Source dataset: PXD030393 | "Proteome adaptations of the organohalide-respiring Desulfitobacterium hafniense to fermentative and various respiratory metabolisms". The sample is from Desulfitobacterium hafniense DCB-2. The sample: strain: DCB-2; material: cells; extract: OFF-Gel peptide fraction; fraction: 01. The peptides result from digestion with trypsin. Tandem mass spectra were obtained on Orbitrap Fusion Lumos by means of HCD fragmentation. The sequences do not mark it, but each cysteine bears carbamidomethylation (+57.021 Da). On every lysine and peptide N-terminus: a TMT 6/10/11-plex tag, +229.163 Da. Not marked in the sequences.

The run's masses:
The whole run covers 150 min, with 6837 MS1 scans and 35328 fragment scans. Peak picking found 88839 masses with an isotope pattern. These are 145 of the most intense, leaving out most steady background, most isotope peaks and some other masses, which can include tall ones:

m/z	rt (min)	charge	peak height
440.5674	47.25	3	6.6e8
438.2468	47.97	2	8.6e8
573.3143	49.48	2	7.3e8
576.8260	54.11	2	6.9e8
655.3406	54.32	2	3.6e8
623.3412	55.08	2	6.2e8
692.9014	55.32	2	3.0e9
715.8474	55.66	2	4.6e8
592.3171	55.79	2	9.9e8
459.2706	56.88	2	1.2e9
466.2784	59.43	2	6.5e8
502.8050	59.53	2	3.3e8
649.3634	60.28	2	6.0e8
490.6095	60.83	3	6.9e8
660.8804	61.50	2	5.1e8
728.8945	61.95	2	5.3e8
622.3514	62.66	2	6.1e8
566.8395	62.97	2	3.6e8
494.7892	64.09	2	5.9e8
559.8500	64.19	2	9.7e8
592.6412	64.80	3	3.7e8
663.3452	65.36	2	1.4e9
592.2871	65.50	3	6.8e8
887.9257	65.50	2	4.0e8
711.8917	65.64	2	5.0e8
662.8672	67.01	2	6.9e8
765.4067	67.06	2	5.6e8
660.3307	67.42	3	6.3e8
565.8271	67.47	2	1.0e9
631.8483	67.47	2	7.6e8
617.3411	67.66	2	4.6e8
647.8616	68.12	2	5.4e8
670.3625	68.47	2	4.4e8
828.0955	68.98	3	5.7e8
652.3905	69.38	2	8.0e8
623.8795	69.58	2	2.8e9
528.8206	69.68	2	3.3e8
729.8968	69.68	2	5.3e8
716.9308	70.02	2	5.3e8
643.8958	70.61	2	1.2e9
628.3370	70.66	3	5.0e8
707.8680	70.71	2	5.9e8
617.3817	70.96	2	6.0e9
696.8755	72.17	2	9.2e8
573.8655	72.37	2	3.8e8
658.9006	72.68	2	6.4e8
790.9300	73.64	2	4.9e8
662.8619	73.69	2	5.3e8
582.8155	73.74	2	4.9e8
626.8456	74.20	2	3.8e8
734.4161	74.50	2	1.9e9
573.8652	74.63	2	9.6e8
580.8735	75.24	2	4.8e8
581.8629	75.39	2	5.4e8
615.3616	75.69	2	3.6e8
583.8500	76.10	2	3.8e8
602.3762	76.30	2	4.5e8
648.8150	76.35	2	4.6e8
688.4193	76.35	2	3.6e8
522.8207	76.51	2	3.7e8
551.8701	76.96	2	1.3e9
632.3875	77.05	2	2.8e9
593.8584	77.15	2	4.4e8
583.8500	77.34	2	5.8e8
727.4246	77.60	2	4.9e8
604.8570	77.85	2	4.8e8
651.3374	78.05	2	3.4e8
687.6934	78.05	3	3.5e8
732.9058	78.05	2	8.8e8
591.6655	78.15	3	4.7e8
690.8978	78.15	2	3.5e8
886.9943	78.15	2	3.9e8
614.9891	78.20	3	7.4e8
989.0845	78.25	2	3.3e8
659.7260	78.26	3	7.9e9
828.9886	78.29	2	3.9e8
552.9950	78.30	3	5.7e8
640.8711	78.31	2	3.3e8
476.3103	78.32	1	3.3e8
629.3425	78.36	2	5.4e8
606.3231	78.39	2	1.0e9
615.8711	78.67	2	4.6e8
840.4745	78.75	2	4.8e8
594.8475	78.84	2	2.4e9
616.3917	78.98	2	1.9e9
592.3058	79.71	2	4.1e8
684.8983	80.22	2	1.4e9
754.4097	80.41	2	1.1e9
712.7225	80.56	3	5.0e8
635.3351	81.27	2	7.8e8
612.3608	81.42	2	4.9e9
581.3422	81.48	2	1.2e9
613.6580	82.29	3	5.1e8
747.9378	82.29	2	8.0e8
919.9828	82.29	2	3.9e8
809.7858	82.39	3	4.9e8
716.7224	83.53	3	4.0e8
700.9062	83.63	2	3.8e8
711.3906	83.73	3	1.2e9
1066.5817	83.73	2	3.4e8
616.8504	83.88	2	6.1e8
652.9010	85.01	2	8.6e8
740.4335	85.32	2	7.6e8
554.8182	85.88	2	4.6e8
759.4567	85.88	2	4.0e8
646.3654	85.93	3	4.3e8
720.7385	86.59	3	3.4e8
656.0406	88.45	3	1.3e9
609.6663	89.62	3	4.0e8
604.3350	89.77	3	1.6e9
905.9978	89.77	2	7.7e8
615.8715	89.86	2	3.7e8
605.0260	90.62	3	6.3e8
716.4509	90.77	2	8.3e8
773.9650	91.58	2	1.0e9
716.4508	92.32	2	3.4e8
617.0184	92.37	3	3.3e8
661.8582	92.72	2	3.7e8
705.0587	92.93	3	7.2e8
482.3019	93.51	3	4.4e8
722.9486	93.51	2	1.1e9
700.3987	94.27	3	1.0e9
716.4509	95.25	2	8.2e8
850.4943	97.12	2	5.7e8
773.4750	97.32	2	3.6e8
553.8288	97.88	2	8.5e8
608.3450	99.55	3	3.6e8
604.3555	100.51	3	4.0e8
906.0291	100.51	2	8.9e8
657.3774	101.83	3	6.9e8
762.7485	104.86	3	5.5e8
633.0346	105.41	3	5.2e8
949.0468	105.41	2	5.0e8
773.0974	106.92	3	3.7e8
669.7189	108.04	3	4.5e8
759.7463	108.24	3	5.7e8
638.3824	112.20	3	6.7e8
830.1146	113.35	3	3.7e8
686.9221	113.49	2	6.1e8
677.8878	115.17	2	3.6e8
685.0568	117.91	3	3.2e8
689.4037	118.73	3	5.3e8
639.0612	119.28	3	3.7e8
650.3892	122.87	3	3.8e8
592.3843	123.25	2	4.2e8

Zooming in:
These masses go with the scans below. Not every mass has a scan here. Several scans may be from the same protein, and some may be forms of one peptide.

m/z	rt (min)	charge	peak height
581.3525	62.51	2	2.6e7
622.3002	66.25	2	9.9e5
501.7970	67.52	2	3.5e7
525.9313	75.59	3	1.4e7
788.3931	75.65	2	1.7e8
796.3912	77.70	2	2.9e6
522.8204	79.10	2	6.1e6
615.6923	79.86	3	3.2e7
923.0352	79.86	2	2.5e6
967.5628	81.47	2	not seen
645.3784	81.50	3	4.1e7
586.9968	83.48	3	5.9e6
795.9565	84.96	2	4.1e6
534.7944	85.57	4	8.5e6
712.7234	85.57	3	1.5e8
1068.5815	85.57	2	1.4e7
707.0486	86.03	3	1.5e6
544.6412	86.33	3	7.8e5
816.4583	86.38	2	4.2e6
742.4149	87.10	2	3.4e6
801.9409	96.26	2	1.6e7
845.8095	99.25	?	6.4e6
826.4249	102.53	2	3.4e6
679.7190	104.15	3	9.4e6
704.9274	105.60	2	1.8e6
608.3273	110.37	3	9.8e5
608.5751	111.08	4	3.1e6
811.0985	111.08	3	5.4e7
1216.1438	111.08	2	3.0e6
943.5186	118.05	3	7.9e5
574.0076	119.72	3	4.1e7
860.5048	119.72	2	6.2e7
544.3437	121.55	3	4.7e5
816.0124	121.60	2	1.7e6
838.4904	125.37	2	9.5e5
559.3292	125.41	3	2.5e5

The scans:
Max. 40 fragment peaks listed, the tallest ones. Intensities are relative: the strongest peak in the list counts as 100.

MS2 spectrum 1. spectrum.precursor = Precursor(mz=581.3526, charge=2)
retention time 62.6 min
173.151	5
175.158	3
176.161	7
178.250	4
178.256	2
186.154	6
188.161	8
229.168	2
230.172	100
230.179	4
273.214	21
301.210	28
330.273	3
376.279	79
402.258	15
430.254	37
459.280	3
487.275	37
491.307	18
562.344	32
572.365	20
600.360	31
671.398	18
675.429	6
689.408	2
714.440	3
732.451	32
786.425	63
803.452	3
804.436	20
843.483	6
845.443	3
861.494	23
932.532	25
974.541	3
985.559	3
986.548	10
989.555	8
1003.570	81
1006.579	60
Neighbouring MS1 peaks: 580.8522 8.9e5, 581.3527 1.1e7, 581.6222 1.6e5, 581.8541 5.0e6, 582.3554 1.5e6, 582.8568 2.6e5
Suggested sequence: AEGIADK
Probability: 0.99
Source protein: Protein O-D-mannosyltransferase (Dhaf_4667, B8FXR3)
Ions assigned: y1 (376.279), y2 (491.307), y3 (562.344), y4 (675.429), y5 (732.451), y6 (861.494), b1 (301.210), b2 (430.254), b3 (487.275), b4 (600.360), b5 (671.398), b6 (786.425), y5-H2O (714.440), y6-H2O (843.483), a1 (273.214), a2 (402.258), a3 (459.280), a4 (572.365), intact tag (230.172)

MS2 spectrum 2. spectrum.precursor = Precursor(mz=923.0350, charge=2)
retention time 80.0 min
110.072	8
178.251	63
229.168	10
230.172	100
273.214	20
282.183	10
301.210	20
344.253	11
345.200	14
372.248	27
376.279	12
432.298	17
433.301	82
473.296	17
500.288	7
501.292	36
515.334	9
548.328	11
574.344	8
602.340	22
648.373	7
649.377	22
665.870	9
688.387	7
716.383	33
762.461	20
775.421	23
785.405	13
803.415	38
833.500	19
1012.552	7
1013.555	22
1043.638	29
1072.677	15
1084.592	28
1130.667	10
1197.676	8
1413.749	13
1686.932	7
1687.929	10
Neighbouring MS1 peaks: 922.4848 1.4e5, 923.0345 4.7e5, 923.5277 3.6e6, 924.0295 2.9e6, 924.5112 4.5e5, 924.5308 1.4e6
Suggested sequence: DLAEDKAEVIAGR
Probability: 0.90
Source protein: Protein O-D-mannosyltransferase (Dhaf_4667, B8FXR3)
Ions assigned: y5 (515.334), y8 (1072.677), b1 (345.200), b8²⁺ (665.870), intact tag (230.172)

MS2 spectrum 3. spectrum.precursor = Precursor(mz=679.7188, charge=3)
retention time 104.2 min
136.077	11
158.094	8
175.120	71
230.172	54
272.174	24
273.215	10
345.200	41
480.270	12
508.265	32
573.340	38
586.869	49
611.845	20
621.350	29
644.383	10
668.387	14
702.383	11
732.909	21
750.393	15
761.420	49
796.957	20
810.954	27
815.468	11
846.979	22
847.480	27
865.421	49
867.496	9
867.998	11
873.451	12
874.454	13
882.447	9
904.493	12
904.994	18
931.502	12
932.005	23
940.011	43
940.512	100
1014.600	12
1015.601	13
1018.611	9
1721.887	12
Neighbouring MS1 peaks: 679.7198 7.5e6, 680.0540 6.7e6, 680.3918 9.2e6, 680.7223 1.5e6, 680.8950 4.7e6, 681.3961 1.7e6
Suggested sequence: DYIEDKLEGVLER
Probability: 0.99
Source protein: Protein O-D-mannosyltransferase (Dhaf_4667, B8FXR3)
Ions assigned: y1 (175.120), y5 (573.340), y6 (702.383), y7 (815.468), y8²⁺ (586.869), y9²⁺ (644.383), y12²⁺ (846.979), b1 (345.200), b2 (508.265), b3 (621.350), b4 (750.393), b5 (865.421), b6²⁺ (611.845), b7²⁺ (668.387), b8²⁺ (732.909), b9²⁺ (761.420), b10²⁺ (810.954), b11²⁺ (867.496), y1-NH3 (158.094), a2 (480.270), imm(Y) (136.077), intact tag (230.172), y12²⁺ 13C (847.480), b11²⁺ 13C (867.998)

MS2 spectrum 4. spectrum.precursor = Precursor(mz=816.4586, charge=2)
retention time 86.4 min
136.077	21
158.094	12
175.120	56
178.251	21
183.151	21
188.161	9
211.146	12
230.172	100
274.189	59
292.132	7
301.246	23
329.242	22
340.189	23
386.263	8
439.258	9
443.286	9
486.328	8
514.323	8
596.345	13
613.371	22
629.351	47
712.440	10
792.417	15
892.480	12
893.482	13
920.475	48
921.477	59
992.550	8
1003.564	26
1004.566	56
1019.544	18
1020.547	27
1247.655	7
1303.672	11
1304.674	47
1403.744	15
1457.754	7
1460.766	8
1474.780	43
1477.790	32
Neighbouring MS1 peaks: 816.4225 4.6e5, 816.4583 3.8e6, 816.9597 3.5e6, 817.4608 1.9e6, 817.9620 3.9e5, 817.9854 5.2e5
Suggested sequence: VGGAN[Deamidated]YQVPIEVR
Probability: 0.99
Source protein: Small ribosomal subunit protein uS7 (rpsG, B8G1W2)
Ions assigned: y1 (175.120), y2 (274.189), y5 (613.371), y6 (712.440), y8 (1003.564), y12 (1303.672), b1 (329.242), b2 (386.263), b3 (443.286), b4 (514.323), b5 (629.351), b6 (792.417), b7 (920.475), b8 (1019.544), y1-NH3 (158.094), y5-NH3 (596.345), a1 (301.246), a4 (486.328), a7 (892.480), internal-PI-CO (183.151), internal-PI (211.146), internal-YQ (292.132), internal-PIE (340.189), internal-VPIE (439.258), imm(Y) (136.077), intact tag (230.172), a7 13C (893.482)

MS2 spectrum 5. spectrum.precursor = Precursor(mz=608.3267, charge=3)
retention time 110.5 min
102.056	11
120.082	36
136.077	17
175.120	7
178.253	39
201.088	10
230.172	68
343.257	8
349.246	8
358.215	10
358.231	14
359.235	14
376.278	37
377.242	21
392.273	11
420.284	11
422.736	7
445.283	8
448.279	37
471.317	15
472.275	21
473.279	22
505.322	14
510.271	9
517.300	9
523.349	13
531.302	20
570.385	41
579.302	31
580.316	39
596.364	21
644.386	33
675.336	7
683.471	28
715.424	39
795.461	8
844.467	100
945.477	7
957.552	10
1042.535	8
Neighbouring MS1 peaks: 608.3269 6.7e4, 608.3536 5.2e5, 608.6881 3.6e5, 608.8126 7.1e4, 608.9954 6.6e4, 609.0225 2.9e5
Suggested sequence: no confident match

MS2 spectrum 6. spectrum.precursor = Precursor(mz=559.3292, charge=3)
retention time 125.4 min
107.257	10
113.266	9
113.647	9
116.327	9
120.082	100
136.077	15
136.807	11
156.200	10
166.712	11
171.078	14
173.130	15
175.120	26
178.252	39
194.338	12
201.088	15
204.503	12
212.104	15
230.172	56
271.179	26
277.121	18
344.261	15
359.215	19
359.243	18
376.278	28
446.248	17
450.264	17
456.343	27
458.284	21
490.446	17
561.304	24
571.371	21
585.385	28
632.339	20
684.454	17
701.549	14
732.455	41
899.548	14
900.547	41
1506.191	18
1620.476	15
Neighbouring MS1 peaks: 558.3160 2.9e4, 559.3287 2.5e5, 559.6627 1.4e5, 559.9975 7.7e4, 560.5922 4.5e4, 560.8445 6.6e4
Suggested sequence: LLDIFNVADSALR
Probability: 0.99
Source protein: Prokaryotic membrane lipoprotein lipid attachment site profile (Dhaf_3107, B8G069)
Ions assigned: y1 (175.120), y3 (359.243), y5 (561.304), y6 (632.339), b2 (456.343), b3 (571.371), b4 (684.454), y2-NH3 (271.179), imm(F) (120.082), intact tag (230.172)

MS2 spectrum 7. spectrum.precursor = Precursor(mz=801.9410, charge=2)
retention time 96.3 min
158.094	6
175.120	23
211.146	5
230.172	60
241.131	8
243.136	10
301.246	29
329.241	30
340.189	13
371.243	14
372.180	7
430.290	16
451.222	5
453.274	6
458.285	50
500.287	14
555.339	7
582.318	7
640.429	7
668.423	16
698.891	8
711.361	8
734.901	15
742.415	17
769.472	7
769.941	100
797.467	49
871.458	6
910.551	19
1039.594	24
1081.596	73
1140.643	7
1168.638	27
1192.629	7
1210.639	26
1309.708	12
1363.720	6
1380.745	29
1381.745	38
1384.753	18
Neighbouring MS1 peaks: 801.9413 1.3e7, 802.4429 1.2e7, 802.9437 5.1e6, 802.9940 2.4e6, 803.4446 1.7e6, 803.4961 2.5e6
Suggested sequence: VEPLELEELM[Oxidation]R
Probability: 0.99
Source protein: phosphoribosylaminoimidazolesuccinocarboxamide synthase (Dhaf_0799, B8FWX6)
Ions assigned: y1 (175.120), b1 (329.241), b2 (458.285), b3 (555.339), b4 (668.423), b5 (797.467), b6 (910.551), b7 (1039.594), b8 (1168.638), y1-NH3 (158.094), y3-CH4SO (371.243), y4-CH4SO (500.287), y6-CH4SO (742.415), y7-CH4SO (871.458), y9-CH4SO (1081.596), y10-CH4SO (1210.639), a1 (301.246), a2 (430.290), a4 (640.429), a5 (769.472), a8 (1140.643), precursor-CH4SO²⁺ (769.941), internal-EPL (340.189), internal-ELE (372.180), internal-PLEL (453.274), internal-PLELE (582.318), internal-PLELEE (711.361), intact tag (230.172)

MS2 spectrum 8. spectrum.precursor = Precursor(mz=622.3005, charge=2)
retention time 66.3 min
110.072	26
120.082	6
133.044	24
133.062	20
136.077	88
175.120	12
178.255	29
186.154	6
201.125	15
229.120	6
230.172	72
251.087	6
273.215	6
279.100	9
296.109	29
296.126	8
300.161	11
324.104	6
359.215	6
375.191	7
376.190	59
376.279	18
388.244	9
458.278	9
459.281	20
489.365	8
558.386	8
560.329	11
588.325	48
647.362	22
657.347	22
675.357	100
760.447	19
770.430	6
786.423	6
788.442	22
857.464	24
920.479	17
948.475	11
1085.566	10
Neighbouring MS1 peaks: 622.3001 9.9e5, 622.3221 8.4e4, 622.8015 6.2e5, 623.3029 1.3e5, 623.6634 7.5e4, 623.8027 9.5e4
Suggested sequence: GTAESICYN
Probability: 0.99
Source protein: Small ribosomal subunit protein uS7 (rpsG, B8G1W2)
Ions assigned: y1 (133.062), y2 (296.126), b2 (388.244), b3 (459.281), b4 (588.325), b5 (675.357), b6 (788.442), b7 (948.475), y2-NH3 (279.100), b5-H2O (657.347), b6-H2O (770.430), a4 (560.329), a5 (647.362), a6 (760.447), a7 (920.479), internal-SI (201.125), internal-CY-CO (296.109), internal-CY (324.104), imm(C(cam)) (133.044), imm(Y) (136.077), intact tag (230.172)

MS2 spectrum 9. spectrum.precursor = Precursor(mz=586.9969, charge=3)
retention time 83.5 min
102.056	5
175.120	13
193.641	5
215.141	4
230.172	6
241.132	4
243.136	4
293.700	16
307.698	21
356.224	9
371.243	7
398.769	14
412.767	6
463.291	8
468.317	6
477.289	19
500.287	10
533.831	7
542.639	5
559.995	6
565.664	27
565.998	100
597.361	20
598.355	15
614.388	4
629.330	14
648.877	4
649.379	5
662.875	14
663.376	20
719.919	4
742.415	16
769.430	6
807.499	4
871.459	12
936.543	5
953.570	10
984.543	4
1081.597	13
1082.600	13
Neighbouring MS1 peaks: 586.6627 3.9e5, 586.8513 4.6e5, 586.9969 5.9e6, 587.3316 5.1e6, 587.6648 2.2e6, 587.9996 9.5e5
Compared with scan 7, this peptide measures about 156.10 Da heavier. The peaks in common include scan 7's y1. Shifted by that mass: scan 7's b2 to 614.388 (b3 here), b5 to 953.570 (b6 here).
Suggested sequence: RVEPLELEELM[Oxidation]R
Probability: 0.99
Source protein: phosphoribosylaminoimidazolesuccinocarboxamide synthase (Dhaf_0799, B8FWX6)
Ions assigned: y1 (175.120), b1²⁺ (193.641), b3 (614.388), b3²⁺ (307.698), b4²⁺ (356.224), b5²⁺ (412.767), b6 (953.570), b6²⁺ (477.289), b7²⁺ (533.831), b8²⁺ (598.355), b9²⁺ (662.875), y3-CH4SO (371.243), y4-CH4SO (500.287), y5-CH4SO (629.330), y6-CH4SO (742.415), y7-CH4SO (871.459), y8-CH4SO (984.543), y9-CH4SO (1081.597), b2-NH3 (468.317), b3-NH3 (597.361), b5-NH3 (807.499), b6-NH3 (936.543), precursor-CH4SO³⁺ (565.664), imm(E) (102.056), intact tag (230.172), b9²⁺ 13C (663.376), y9-CH4SO 13C (1082.600)

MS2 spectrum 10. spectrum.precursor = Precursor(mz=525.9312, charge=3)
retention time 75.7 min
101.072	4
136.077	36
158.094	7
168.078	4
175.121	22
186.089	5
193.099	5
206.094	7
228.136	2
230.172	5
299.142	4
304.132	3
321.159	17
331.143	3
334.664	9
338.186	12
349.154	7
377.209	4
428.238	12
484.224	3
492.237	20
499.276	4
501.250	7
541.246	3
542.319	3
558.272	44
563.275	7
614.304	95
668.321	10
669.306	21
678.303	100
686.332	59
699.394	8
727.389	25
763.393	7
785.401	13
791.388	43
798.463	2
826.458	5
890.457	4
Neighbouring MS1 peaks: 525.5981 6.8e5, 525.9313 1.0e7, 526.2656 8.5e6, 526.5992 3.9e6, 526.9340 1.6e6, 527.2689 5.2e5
Suggested sequence: M[Oxidation]DADLVQGYYR
Probability: 0.99
Source protein: FMN-binding domain protein (Dhaf_0738, B8FW16)
Ions assigned: y1 (175.121), y2 (338.186), y3 (501.250), y4 (558.272), y5 (686.332), y6 (785.401), b1 (377.209), b2 (492.237), b3 (563.275), b4 (678.303), b5 (791.388), b6 (890.457), y1-NH3 (158.094), y2-NH3 (321.159), y3-NH3 (484.224), y4-NH3 (541.246), y5-NH3 (669.306), b2-CH4SO (428.238), b3-CH4SO (499.276), b4-CH4SO (614.304), b5-CH4SO (727.389), b6-CH4SO (826.458), a5 (763.393), internal-QG (186.089), internal-VQ (228.136), internal-QGY (349.154), imm(Q) (101.072), imm(Y) (136.077), intact tag (230.172)

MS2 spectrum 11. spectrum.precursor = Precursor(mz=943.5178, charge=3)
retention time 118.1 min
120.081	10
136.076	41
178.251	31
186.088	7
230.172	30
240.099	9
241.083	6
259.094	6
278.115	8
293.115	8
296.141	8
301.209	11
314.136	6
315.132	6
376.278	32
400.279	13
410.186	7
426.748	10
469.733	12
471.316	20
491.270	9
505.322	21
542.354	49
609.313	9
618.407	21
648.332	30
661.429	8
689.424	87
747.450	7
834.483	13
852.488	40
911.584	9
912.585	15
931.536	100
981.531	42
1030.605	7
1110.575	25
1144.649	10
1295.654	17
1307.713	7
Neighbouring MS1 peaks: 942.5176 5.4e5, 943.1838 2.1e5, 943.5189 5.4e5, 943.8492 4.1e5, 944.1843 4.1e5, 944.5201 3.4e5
Suggested sequence: AVAAFYEEQGLLYNVPSELEK
Probability: 0.99
Source protein: Prokaryotic membrane lipoprotein lipid attachment site profile (Dhaf_3107, B8G069)
Ions assigned: y1 (376.278), y2 (505.322), y3 (618.407), y4 (747.450), y5 (834.483), y6 (931.536), y7 (1030.605), y8 (1144.649), y9 (1307.713), b1 (301.209), b2 (400.279), b3 (471.316), b4 (542.354), b5 (689.424), b6 (852.488), b7 (981.531), b8 (1110.575), b10 (1295.654), a5 (661.429), internal-QG (186.088), internal-EE-H2O (241.083), internal-EE (259.094), internal-YN (278.115), internal-YE (293.115), internal-PSE (314.136), internal-EQG (315.132), imm(F) (120.081), imm(Y) (136.076), intact tag (230.172)

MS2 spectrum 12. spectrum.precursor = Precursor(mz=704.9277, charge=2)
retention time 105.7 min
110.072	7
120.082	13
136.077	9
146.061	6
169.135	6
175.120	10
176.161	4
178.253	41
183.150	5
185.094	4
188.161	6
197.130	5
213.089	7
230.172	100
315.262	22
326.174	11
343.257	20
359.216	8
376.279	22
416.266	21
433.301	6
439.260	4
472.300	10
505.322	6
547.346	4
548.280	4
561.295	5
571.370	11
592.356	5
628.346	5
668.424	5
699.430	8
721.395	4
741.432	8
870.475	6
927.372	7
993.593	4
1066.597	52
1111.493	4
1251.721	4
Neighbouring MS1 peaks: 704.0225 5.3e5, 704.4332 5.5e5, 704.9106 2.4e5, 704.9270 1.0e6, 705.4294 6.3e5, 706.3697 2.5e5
Suggested sequence: IPVELPDLAGR
Probability: 0.99
Source protein: ATP-dependent zinc metalloprotease FtsH (ftsH, B8G231)
Ions assigned: y1 (175.120), y4 (416.266), y6 (628.346), y7 (741.432), y8 (870.475), y10 (1066.597), b1 (343.257), b4 (668.424), b7 (993.593), a1 (315.262), internal-PVE (326.174), internal-PVEL (439.260), intact tag (230.172)

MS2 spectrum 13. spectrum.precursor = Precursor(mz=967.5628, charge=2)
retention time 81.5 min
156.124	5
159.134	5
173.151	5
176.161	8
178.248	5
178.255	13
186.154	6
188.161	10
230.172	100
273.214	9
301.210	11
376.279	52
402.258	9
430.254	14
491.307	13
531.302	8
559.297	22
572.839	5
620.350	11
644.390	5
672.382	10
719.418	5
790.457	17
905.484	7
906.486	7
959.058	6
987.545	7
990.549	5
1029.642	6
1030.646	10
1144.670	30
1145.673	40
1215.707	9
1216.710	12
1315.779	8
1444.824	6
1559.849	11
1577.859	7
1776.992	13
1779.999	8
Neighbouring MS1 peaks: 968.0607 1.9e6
Suggested sequence: AEELKDAVEDK
Probability: 0.99
Source protein: Protein O-D-mannosyltransferase (Dhaf_4667, B8FXR3)
Ions assigned: y1 (376.279), y2 (491.307), y3 (620.350), y4 (719.418), y5 (790.457), y6 (905.484), b1 (301.210), b2 (430.254), b3 (559.297), b4 (672.382), b5 (1029.642), b6 (1144.670), b6²⁺ (572.839), b7 (1215.707), a1 (273.214), a2 (402.258), a3 (531.302), a4 (644.390), precursor-NH3²⁺ (959.058), intact tag (230.172), y6 13C (906.486), b6 13C (1145.673), b7 13C (1216.710)

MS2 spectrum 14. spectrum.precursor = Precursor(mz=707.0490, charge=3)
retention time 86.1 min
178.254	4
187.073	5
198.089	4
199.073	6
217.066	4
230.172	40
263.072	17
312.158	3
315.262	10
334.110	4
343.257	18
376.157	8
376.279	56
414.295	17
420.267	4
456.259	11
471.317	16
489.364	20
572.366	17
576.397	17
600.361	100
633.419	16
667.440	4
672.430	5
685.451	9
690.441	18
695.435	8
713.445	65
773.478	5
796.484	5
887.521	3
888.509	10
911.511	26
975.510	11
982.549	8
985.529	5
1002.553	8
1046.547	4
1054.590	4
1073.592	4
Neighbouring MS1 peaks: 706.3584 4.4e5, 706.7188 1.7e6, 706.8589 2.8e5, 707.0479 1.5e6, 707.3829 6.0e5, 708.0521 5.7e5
Suggested sequence: IAGELM[Oxidation]DAANN[Ammonia-loss]TGGSIK
Probability: 0.35
Close rivals: IAGELM[Oxidation]DAAN[Ammonia-loss]NTGGSIK, probability 0.35; another sequence or form, probability 0.30
The doubt is over which residue is modified.
Source protein: Small ribosomal subunit protein uS7 (rpsG, B8G1W2), if the peptide is right
Ions assigned (top candidate): y1 (376.279), y2 (489.364), y3 (576.397), y4 (633.419), y5 (690.441), y7 (888.509), y8 (1002.553), y9 (1073.592), b1 (343.257), b2 (414.295), b3 (471.317), b4 (600.361), b5 (713.445), b7 (975.510), b8 (1046.547), y5-H2O (672.430), y6-H2O (773.478), y8-NH3 (985.529), b5-H2O (695.435), b6-CH4SO (796.484), b7-CH4SO (911.511), b8-CH4SO (982.549), a1 (315.262), a4 (572.366), a5 (685.451), internal-GE (187.073), internal-N[Ammonia-loss]T (199.073), internal-M[Oxidation]D (263.072), internal-M[Oxidation]DA (334.110), internal-LM[Oxidation]D (376.157), intact tag (230.172)

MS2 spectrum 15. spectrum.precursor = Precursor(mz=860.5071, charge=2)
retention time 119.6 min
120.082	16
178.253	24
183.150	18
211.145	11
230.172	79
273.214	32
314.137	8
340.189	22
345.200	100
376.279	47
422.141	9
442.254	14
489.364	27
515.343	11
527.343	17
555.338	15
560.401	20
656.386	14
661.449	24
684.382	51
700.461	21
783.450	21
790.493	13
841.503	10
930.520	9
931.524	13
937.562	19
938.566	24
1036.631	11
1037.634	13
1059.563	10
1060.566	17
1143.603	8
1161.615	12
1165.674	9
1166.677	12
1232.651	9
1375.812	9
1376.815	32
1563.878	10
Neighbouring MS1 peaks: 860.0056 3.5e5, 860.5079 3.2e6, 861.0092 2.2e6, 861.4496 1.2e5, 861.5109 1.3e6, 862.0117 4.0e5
Suggested sequence: DPIEVFETALK
Probability: 0.99
Source protein: Small ribosomal subunit protein uS7 (rpsG, B8G1W2)
Ions assigned: y1 (376.279), y2 (489.364), y3 (560.401), y4 (661.449), y5 (790.493), y6 (937.562), y7 (1036.631), y8 (1165.674), y10 (1375.812), b1 (345.200), b2 (442.254), b3 (555.338), b4 (684.382), b5 (783.450), b6 (930.520), b7 (1059.563), a3 (527.343), a4 (656.386), internal-PI-CO (183.150), internal-PI (211.145), internal-PIE (340.189), imm(F) (120.082), intact tag (230.172), y7 13C (1037.634), y8 13C (1166.677)

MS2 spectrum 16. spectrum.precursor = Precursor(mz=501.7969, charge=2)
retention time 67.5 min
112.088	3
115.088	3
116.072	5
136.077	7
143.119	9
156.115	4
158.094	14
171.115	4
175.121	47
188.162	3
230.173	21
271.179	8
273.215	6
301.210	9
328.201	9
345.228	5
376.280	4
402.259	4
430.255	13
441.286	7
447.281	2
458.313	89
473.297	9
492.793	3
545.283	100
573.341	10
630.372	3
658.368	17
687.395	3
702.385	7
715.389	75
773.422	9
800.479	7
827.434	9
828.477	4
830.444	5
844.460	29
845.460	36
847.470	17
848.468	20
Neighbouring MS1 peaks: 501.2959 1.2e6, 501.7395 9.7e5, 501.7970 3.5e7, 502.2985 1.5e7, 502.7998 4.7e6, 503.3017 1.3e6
Suggested sequence: AEDLGIR
Probability: 0.50
Close rivals: AEDLGLR, probability 0.50
Mass alone cannot separate the I and L versions.
Source protein: UDP-N-acetylglucosamine--N-acetylmuramyl-(pentapeptide) pyrophosphoryl-undecaprenol N-acetylglucosamine transferase (murG, Q24TE6)
Ions assigned (top candidate): y1 (175.121), y3 (345.228), y4 (458.313), y5 (573.341), y6 (702.385), b1 (301.210), b2 (430.255), b3 (545.283), b4 (658.368), b5 (715.389), b6 (828.477), y1-NH3 (158.094), y2-NH3 (271.179), y3-NH3 (328.201), y4-NH3 (441.286), a1 (273.215), a2 (402.259), a4 (630.372), a5 (687.395), a6 (800.479), precursor-H2O²⁺ (492.793), internal-LG-CO (143.119), internal-LG (171.115), imm(R-NH3) (112.088), intact tag (230.173)

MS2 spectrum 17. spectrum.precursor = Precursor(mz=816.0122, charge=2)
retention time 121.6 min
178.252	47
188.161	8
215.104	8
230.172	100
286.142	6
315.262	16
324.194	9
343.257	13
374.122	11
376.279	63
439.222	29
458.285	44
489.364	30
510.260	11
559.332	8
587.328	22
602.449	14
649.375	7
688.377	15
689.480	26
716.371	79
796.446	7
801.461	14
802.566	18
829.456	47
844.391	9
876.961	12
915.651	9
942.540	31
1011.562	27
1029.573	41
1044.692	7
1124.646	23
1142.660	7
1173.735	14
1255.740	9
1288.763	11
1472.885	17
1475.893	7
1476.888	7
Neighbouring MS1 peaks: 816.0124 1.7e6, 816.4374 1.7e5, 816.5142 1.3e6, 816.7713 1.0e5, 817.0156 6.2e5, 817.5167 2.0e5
Suggested sequence: IDEEILSIIK
Probability: 0.99
Source protein: ATP-dependent zinc metalloprotease FtsH (ftsH, B8G231)
Ions assigned: y1 (376.279), y2 (489.364), y3 (602.449), y4 (689.480), y5 (802.566), y6 (915.651), y7 (1044.692), y8 (1173.735), y9 (1288.763), b1 (343.257), b2 (458.285), b3 (587.328), b4 (716.371), b5 (829.456), b6 (942.540), b7 (1029.573), b8 (1142.660), b9 (1255.740), b7-H2O (1011.562), b8-H2O (1124.646), a1 (315.262), a3 (559.332), a4 (688.377), a5 (801.461), internal-DEE (374.122), intact tag (230.172)

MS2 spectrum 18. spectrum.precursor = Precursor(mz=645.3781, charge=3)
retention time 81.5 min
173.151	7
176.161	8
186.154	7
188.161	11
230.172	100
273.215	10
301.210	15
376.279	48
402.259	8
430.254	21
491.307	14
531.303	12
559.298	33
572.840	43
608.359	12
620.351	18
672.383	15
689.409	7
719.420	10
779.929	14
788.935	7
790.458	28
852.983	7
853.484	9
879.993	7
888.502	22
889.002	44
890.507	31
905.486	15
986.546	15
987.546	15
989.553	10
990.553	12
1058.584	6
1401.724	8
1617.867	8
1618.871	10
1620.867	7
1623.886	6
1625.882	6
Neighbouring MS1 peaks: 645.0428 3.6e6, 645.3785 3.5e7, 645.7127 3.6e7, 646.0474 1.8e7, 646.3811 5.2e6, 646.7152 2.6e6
The same neutral mass as scan 13, at another charge and at about the same time. Recurring here: scan 13's b4, b6²⁺, y1, y2, y3, y4, y5 and y6.
Suggested sequence: AEELKDAVEDK
Probability: 0.99
Source protein: Protein O-D-mannosyltransferase (Dhaf_4667, B8FXR3)
Ions assigned: y1 (376.279), y2 (491.307), y3 (620.351), y4 (719.420), y5 (790.458), y6 (905.486), b1 (301.210), b2 (430.254), b3 (559.298), b4 (672.383), b6²⁺ (572.840), b7²⁺ (608.359), b10²⁺ (779.929), a1 (273.215), a2 (402.259), a3 (531.303), intact tag (230.172)

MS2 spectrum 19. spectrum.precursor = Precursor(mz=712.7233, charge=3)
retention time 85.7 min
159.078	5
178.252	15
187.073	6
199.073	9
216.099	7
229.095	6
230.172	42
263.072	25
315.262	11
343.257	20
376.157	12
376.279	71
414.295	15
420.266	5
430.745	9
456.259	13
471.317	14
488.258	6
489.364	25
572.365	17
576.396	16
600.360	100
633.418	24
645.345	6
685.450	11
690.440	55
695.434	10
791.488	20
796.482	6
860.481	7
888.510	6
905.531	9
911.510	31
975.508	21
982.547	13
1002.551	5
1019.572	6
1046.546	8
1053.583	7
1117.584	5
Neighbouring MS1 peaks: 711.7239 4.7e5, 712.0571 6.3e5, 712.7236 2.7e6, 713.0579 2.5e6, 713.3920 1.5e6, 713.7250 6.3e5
Suggested sequence: IAGELM[Oxidation]DAANNTGGSIK
Probability: 0.99
Source protein: Small ribosomal subunit protein uS7 (rpsG, B8G1W2)
Ions assigned: y1 (376.279), y2 (489.364), y3 (576.396), y4 (633.418), y5 (690.440), y6 (791.488), y7 (905.531), y8 (1019.572), b1 (343.257), b2 (414.295), b3 (471.317), b4 (600.360), b6 (860.481), b7 (975.508), b8 (1046.546), b9 (1117.584), y7-NH3 (888.510), y8-NH3 (1002.551), b5-H2O (695.434), b6-CH4SO (796.482), b7-CH4SO (911.510), b8-CH4SO (982.547), b9-CH4SO (1053.583), a1 (315.262), a4 (572.365), internal-TG (159.078), internal-GE (187.073), internal-NT (216.099), internal-NN (229.095), internal-M[Oxidation]D (263.072), internal-LM[Oxidation]D (376.157), intact tag (230.172)

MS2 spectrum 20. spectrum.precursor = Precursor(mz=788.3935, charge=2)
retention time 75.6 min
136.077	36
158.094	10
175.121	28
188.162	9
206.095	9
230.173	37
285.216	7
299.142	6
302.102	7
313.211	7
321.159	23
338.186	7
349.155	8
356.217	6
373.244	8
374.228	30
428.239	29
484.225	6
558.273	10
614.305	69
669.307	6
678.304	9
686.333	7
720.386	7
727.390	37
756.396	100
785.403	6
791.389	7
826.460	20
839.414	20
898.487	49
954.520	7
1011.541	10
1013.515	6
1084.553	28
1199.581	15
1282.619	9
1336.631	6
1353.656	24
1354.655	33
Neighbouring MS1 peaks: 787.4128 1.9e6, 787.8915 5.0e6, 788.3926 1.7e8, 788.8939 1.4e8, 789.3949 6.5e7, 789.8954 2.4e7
Same neutral mass as scan 10, in a different charge state and at about the same time. The peaks in common include scan 10's b4, b5, y1, y2, y4, y5 and y6.
Suggested sequence: M[Oxidation]DADLVQGYYR
Probability: 0.99
Source protein: FMN-binding domain protein (Dhaf_0738, B8FW16)
Ions assigned: y1 (175.121), y2 (338.186), y4 (558.273), y5 (686.333), y6 (785.403), y7 (898.487), y8 (1013.515), y9 (1084.553), y10 (1199.581), b4 (678.304), b5 (791.389), y1-NH3 (158.094), y2-NH3 (321.159), y3-NH3 (484.225), y5-NH3 (669.307), b2-CH4SO (428.239), b4-CH4SO (614.305), b5-CH4SO (727.390), b6-CH4SO (826.460), b7-CH4SO (954.520), b8-CH4SO (1011.541), precursor-CH4SO²⁺ (756.396), internal-DAD (302.102), internal-QGY (349.155), imm(Y) (136.077), intact tag (230.173)

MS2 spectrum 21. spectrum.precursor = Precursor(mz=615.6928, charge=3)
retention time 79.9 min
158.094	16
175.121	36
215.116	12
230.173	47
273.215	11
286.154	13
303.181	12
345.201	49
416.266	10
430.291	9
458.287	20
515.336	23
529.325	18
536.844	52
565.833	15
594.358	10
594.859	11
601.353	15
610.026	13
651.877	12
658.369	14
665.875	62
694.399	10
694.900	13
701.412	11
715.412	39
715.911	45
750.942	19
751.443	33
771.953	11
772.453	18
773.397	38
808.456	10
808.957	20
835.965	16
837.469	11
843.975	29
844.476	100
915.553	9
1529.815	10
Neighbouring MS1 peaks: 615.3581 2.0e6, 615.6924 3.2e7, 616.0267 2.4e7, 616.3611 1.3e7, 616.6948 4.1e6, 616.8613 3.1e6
Same neutral mass as scan 2, at another charge and at about the same time. The peaks in common include scan 2's b1, b8²⁺ and y5.
Suggested sequence: DLAEDKAEVIAGR
Probability: 0.99
Source protein: Protein O-D-mannosyltransferase (Dhaf_4667, B8FXR3)
Ions assigned: y1 (175.121), y3 (303.181), y4 (416.266), y5 (515.336), y7 (715.412), y8²⁺ (536.844), y9²⁺ (594.358), y11²⁺ (694.399), y12²⁺ (750.942), b1 (345.201), b2 (458.287), b3 (529.325), b4 (658.369), b5 (773.397), b6²⁺ (565.833), b7²⁺ (601.353), b8²⁺ (665.875), b10²⁺ (771.953), y1-NH3 (158.094), y2-NH3 (215.116), y3-NH3 (286.154), a2 (430.291), intact tag (230.173), y9²⁺ 13C (594.859), y11²⁺ 13C (694.900), y12²⁺ 13C (751.443), b10²⁺ 13C (772.453)

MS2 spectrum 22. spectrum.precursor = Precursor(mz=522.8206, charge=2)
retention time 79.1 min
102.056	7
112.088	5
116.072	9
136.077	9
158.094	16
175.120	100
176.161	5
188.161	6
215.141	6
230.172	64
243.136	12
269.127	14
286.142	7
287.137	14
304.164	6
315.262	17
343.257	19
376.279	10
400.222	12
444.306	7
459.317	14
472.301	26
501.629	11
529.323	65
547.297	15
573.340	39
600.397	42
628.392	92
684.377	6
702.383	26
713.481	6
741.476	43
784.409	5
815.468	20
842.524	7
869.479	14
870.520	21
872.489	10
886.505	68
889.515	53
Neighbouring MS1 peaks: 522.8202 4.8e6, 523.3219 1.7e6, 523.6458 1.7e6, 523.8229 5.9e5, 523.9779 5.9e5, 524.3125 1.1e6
Relative to scan 3, the neutral mass is about 992.51 Da lighter. Recurring here: scan 3's y1, y5 and y6.
Suggested sequence: LEGVLER
Probability: 0.99
Source protein: Protein O-D-mannosyltransferase (Dhaf_4667, B8FXR3)
Ions assigned: y1 (175.120), y2 (304.164), y5 (573.340), y6 (702.383), b1 (343.257), b2 (472.301), b3 (529.323), b4 (628.392), b5 (741.476), b6 (870.520), y1-NH3 (158.094), y2-NH3 (287.137), y3-NH3 (400.222), y6-H2O (684.377), a1 (315.262), a2 (444.306), a4 (600.397), a5 (713.481), a6 (842.524), internal-LE-CO (215.141), internal-LE (243.136), internal-EGV (286.142), imm(E) (102.056), imm(R-NH3) (112.088), intact tag (230.172)

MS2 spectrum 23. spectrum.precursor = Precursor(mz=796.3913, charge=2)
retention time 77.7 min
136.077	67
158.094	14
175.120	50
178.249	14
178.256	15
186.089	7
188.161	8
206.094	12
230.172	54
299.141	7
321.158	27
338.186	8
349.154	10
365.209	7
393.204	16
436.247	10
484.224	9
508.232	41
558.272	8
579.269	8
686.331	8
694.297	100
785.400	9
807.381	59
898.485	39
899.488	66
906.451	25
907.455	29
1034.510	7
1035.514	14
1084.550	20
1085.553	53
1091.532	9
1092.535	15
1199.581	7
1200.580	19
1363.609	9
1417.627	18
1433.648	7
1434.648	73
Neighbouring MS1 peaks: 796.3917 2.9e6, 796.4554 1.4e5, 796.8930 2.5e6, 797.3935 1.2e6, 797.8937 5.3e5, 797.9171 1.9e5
Relative to scan 20, this peptide measures about 16.00 Da heavier. Recurring here: scan 20's y1, y2, y4, y5, y6, y7, y9 and y10. Moved by the same mass: scan 20's b4 to 694.297, b5 to 807.381.
Suggested sequence: M[Dioxidation]DADLVQGYYR
Probability: 0.90
Source protein: FMN-binding domain protein (Dhaf_0738, B8FW16)
Ions assigned: y1 (175.120), y2 (338.186), y4 (558.272), y5 (686.331), y6 (785.400), y7 (898.485), y9 (1084.550), y10 (1199.581), b1 (393.204), b2 (508.232), b3 (579.269), b4 (694.297), b5 (807.381), b6 (906.451), b7 (1034.510), b8 (1091.532), y1-NH3 (158.094), y2-NH3 (321.158), y3-NH3 (484.224), a1 (365.209), internal-QG (186.089), internal-QGY (349.154), imm(Y) (136.077), intact tag (230.172)

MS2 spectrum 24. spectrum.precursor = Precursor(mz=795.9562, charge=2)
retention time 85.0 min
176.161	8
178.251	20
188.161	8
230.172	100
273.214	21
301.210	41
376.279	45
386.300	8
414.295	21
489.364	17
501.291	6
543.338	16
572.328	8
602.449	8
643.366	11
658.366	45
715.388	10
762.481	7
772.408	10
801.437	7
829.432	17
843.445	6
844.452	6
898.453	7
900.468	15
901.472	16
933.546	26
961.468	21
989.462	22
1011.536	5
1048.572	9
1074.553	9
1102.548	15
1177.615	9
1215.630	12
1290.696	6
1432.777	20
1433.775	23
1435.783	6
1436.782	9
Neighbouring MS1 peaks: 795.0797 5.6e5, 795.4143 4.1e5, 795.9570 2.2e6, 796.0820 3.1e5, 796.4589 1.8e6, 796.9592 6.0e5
Suggested sequence: ALEDGNCLLK
Probability: 0.99
Source protein: phosphoribosylaminoimidazolesuccinocarboxamide synthase (Dhaf_0799, B8FWX6)
Ions assigned: y1 (376.279), y2 (489.364), y3 (602.449), y4 (762.481), y6 (933.546), y7 (1048.572), y8 (1177.615), y9 (1290.696), b1 (301.210), b2 (414.295), b3 (543.338), b4 (658.366), b5 (715.388), b6 (829.432), b7 (989.462), b8 (1102.548), b9 (1215.630), a1 (273.214), a2 (386.300), a6 (801.437), a7 (961.468), a8 (1074.553), intact tag (230.172)

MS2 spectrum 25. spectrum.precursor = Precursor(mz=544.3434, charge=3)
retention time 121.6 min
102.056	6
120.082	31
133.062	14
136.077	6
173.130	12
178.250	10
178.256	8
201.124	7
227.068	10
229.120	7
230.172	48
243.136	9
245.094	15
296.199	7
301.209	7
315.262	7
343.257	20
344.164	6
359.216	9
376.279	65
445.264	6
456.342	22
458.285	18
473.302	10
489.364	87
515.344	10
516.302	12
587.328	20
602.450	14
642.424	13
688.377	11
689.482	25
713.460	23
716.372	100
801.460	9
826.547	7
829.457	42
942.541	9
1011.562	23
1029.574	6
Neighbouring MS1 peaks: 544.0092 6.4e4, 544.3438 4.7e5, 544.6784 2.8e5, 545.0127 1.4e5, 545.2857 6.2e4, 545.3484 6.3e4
The same neutral mass as scan 17, in a different charge state and at about the same time. The peaks in common include scan 17's b4, b5, b6, b7, y1, y2, y3 and y4.
Suggested sequence: IDEEILSIIK
Probability: 0.99
Source protein: ATP-dependent zinc metalloprotease FtsH (ftsH, B8G231)
Ions assigned: y1 (376.279), y2 (489.364), y3 (602.450), y4 (689.482), b1 (343.257), b2 (458.285), b3 (587.328), b4 (716.372), b5 (829.457), b6 (942.541), b7 (1029.574), b7-H2O (1011.562), a1 (315.262), a4 (688.377), a5 (801.460), internal-LS-CO (173.130), internal-LS (201.124), internal-EI (243.136), imm(E) (102.056), intact tag (230.172)

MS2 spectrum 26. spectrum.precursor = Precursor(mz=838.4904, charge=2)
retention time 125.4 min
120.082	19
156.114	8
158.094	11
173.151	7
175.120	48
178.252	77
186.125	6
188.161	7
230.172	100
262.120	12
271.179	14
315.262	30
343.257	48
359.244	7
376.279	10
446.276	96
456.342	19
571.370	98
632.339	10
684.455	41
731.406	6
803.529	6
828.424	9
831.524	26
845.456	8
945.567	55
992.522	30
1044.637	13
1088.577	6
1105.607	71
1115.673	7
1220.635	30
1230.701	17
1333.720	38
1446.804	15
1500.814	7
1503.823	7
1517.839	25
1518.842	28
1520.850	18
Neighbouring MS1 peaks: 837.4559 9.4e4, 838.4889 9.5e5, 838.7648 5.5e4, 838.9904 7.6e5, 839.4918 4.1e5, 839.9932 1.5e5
The same neutral mass as scan 6, in a different charge state and at about the same time. The peaks in common include that scan's b2, b3, b4, y1, y3 and y6.
Suggested sequence: LLDIFNVADSALR
Probability: 0.99
Source protein: Prokaryotic membrane lipoprotein lipid attachment site profile (Dhaf_3107, B8G069)
Ions assigned: y1 (175.120), y3 (359.244), y4 (446.276), y6 (632.339), y7 (731.406), y8 (845.456), y9 (992.522), y10 (1105.607), y11 (1220.635), y12 (1333.720), b1 (343.257), b2 (456.342), b3 (571.370), b4 (684.455), b5 (831.524), b6 (945.567), b7 (1044.637), b8 (1115.673), b9 (1230.701), y1-NH3 (158.094), y2-NH3 (271.179), y8-NH3 (828.424), y10-NH3 (1088.577), a1 (315.262), a5 (803.529), internal-FN (262.120), imm(F) (120.082), intact tag (230.172)

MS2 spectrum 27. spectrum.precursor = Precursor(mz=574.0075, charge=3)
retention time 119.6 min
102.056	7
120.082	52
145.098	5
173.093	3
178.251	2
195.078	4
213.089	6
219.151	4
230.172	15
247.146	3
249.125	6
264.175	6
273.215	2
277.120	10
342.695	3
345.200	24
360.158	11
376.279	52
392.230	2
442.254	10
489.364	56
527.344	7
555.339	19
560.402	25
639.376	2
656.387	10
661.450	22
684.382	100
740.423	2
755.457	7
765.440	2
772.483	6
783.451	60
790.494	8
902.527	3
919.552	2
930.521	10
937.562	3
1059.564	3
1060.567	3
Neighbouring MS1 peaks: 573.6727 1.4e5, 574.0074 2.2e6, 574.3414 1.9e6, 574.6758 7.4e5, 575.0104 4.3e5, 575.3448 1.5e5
The same neutral mass as scan 15, at another charge and at about the same time. Recurring here: that scan's b6, b7, y1, y2, y3, y4, y5 and y6.
Suggested sequence: DPIEVFETALK
Probability: 0.99
Source protein: Small ribosomal subunit protein uS7 (rpsG, B8G1W2)
Ions assigned: y1 (376.279), y2 (489.364), y3 (560.402), y4 (661.450), y5 (790.494), y6 (937.562), b1 (345.200), b2 (442.254), b3 (555.339), b4 (684.382), b5 (783.451), b6 (930.521), b7 (1059.564), y5-H2O (772.483), y6-H2O (919.552), b5-H2O (765.440), a3 (527.344), a4 (656.387), a5 (755.457), a6 (902.527), internal-TA-CO (145.098), internal-TA (173.093), internal-VF-CO (219.151), internal-VF (247.146), internal-FE-CO (249.125), internal-FE (277.120), imm(E) (102.056), imm(F) (120.082), intact tag (230.172), b7 13C (1060.567)

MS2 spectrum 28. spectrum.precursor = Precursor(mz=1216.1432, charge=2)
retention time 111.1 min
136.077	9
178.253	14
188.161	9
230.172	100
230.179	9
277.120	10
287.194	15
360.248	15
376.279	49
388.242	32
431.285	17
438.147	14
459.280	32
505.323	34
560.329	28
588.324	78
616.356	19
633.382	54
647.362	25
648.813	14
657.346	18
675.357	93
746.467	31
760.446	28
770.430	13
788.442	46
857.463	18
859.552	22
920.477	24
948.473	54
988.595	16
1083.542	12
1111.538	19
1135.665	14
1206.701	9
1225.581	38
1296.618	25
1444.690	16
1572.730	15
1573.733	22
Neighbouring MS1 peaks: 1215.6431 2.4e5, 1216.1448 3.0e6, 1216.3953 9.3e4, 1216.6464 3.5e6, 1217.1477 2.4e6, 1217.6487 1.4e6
Relative to scan 8, the neutral mass is about 1187.69 Da heavier. Recurring here: scan 8's b2, b3, b4, b5, b6 and b7.
Suggested sequence: GTAESICYNAFELIQEK
Probability: 0.99
Source protein: Small ribosomal subunit protein uS7 (rpsG, B8G1W2)
Ions assigned: y1 (376.279), y2 (505.323), y3 (633.382), y4 (746.467), y5 (859.552), y6 (988.595), y7 (1135.665), y8 (1206.701), b1 (287.194), b2 (388.242), b3 (459.280), b4 (588.324), b5 (675.357), b6 (788.442), b7 (948.473), b8 (1111.538), b9 (1225.581), b10 (1296.618), b12 (1572.730), y3-NH3 (616.356), b5-H2O (657.346), b6-H2O (770.430), a2 (360.248), a3 (431.285), a4 (560.329), a5 (647.362), a6 (760.446), a7 (920.477), a8 (1083.542), internal-FE (277.120), internal-CYN (438.147), imm(Y) (136.077), intact tag (230.172), b12 13C (1573.733)

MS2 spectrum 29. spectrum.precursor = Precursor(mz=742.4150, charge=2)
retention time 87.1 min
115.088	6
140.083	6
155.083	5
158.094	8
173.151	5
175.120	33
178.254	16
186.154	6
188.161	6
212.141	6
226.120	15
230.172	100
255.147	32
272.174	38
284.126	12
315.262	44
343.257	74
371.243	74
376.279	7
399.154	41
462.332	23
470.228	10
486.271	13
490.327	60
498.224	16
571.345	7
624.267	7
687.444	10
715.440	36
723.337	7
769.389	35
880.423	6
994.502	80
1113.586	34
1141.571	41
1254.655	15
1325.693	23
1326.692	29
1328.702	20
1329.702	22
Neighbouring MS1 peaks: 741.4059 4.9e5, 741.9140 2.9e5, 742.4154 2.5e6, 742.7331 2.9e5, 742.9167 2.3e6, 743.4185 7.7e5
Suggested sequence: LFPQPGEDVPR
Probability: 0.99
Source protein: Restriction modification system DNA specificity domain protein (Dhaf_3951, B8FSH6)
Ions assigned: y1 (175.120), y2 (272.174), y3 (371.243), y4 (486.271), y7 (769.389), y9 (994.502), y10 (1141.571), b1 (343.257), b2 (490.327), b4 (715.440), b8 (1113.586), y1-NH3 (158.094), y2-NH3 (255.147), y8-NH3 (880.423), a1 (315.262), a2 (462.332), a4 (687.444), internal-PG (155.083), internal-PQ (226.120), internal-PGE (284.126), internal-PGED (399.154), internal-PGEDV (498.224), internal-PQPGED (624.267), intact tag (230.172)

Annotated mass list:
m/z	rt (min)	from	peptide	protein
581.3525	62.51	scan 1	AEGIADK	Protein O-D-mannosyltransferase (B8FXR3)
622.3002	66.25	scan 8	GTAESICYN	rpsG
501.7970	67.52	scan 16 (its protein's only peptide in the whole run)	AEDLGIR (I or L uncertain)	murG (rests on one peptide)
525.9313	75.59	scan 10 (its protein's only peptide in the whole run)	M[Oxidation]DADLVQGYYR	FMN-binding domain protein (B8FW16) (rests on one peptide)
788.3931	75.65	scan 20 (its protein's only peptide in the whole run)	M[Oxidation]DADLVQGYYR	FMN-binding domain protein (B8FW16) (rests on one peptide)
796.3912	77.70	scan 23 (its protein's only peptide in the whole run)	M[Dioxidation]DADLVQGYYR	FMN-binding domain protein (B8FW16) (rests on one peptide)
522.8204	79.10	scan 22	LEGVLER	Protein O-D-mannosyltransferase (B8FXR3)
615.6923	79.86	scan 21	DLAEDKAEVIAGR	Protein O-D-mannosyltransferase (B8FXR3)
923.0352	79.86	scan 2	DLAEDKAEVIAGR	Protein O-D-mannosyltransferase (B8FXR3)
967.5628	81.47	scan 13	AEELKDAVEDK	Protein O-D-mannosyltransferase (B8FXR3)
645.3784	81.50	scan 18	AEELKDAVEDK	Protein O-D-mannosyltransferase (B8FXR3)
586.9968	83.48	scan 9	RVEPLELEELM[Oxidation]R	phosphoribosylaminoimidazolesuccinocarboxamide synthase (B8FWX6)
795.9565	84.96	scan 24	ALEDGNCLLK	phosphoribosylaminoimidazolesuccinocarboxamide synthase (B8FWX6)
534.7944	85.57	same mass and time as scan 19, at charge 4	IAGELM[Oxidation]DAANNTGGSIK	rpsG
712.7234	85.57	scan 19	IAGELM[Oxidation]DAANNTGGSIK	rpsG
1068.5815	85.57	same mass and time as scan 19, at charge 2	IAGELM[Oxidation]DAANNTGGSIK	rpsG
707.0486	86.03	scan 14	IAGELM[Oxidation]DAANN[Ammonia-loss]TGGSIK (only a guess)	rpsG, if the peptide is right
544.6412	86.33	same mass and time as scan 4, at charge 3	VGGAN[Deamidated]YQVPIEVR	rpsG
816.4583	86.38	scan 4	VGGAN[Deamidated]YQVPIEVR	rpsG
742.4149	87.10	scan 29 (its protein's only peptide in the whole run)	LFPQPGEDVPR	Restriction modification system DNA specificity domain protein (B8FSH6) (rests on one peptide)
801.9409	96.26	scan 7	VEPLELEELM[Oxidation]R	phosphoribosylaminoimidazolesuccinocarboxamide synthase (B8FWX6)
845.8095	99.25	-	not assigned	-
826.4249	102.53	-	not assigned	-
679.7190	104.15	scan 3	DYIEDKLEGVLER	Protein O-D-mannosyltransferase (B8FXR3)
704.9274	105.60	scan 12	IPVELPDLAGR	ftsH
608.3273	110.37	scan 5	not assigned	-
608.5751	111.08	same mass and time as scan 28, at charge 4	GTAESICYNAFELIQEK	rpsG
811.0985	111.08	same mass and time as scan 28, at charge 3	GTAESICYNAFELIQEK	rpsG
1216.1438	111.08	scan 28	GTAESICYNAFELIQEK	rpsG
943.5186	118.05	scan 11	AVAAFYEEQGLLYNVPSELEK	Prokaryotic membrane lipoprotein lipid attachment site profile (B8G069)
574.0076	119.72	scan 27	DPIEVFETALK	rpsG
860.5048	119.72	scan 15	DPIEVFETALK	rpsG
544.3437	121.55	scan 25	IDEEILSIIK	ftsH
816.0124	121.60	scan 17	IDEEILSIIK	ftsH
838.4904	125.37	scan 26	LLDIFNVADSALR	Prokaryotic membrane lipoprotein lipid attachment site profile (B8G069)
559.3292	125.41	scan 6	LLDIFNVADSALR	Prokaryotic membrane lipoprotein lipid attachment site profile (B8G069)

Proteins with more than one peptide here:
- Scans 1, 2, 3, 13, 18, 21 and 22: 5 peptides of Protein O-D-mannosyltransferase (Dhaf_4667, B8FXR3). These scans cover residues 44-56 and 62-92 of its 113 residues.
- Scans 4, 8, 15, 19, 27 and 28: 5 peptides of Small ribosomal subunit protein uS7 (rpsG, B8G1W2). These scans cover residues 37-53, 57-67, 80-92 and 120-136 of its 156 residues. Scan 14 may belong here too.
- Scans 6, 11 and 26: 2 peptides of Prokaryotic membrane lipoprotein lipid attachment site profile (Dhaf_3107, B8G069). These scans cover residues 98-118 and 201-213 of its 272 residues.
- Scans 7, 9 and 24: 3 peptides of phosphoribosylaminoimidazolesuccinocarboxamide synthase (Dhaf_0799, B8FWX6). These scans cover residues 14-23 and 215-226 of its 226 residues.
- Scans 12, 17 and 25: 2 peptides of ATP-dependent zinc metalloprotease FtsH (ftsH, B8G231). These scans cover residues 334-344 and 558-567 of its 608 residues.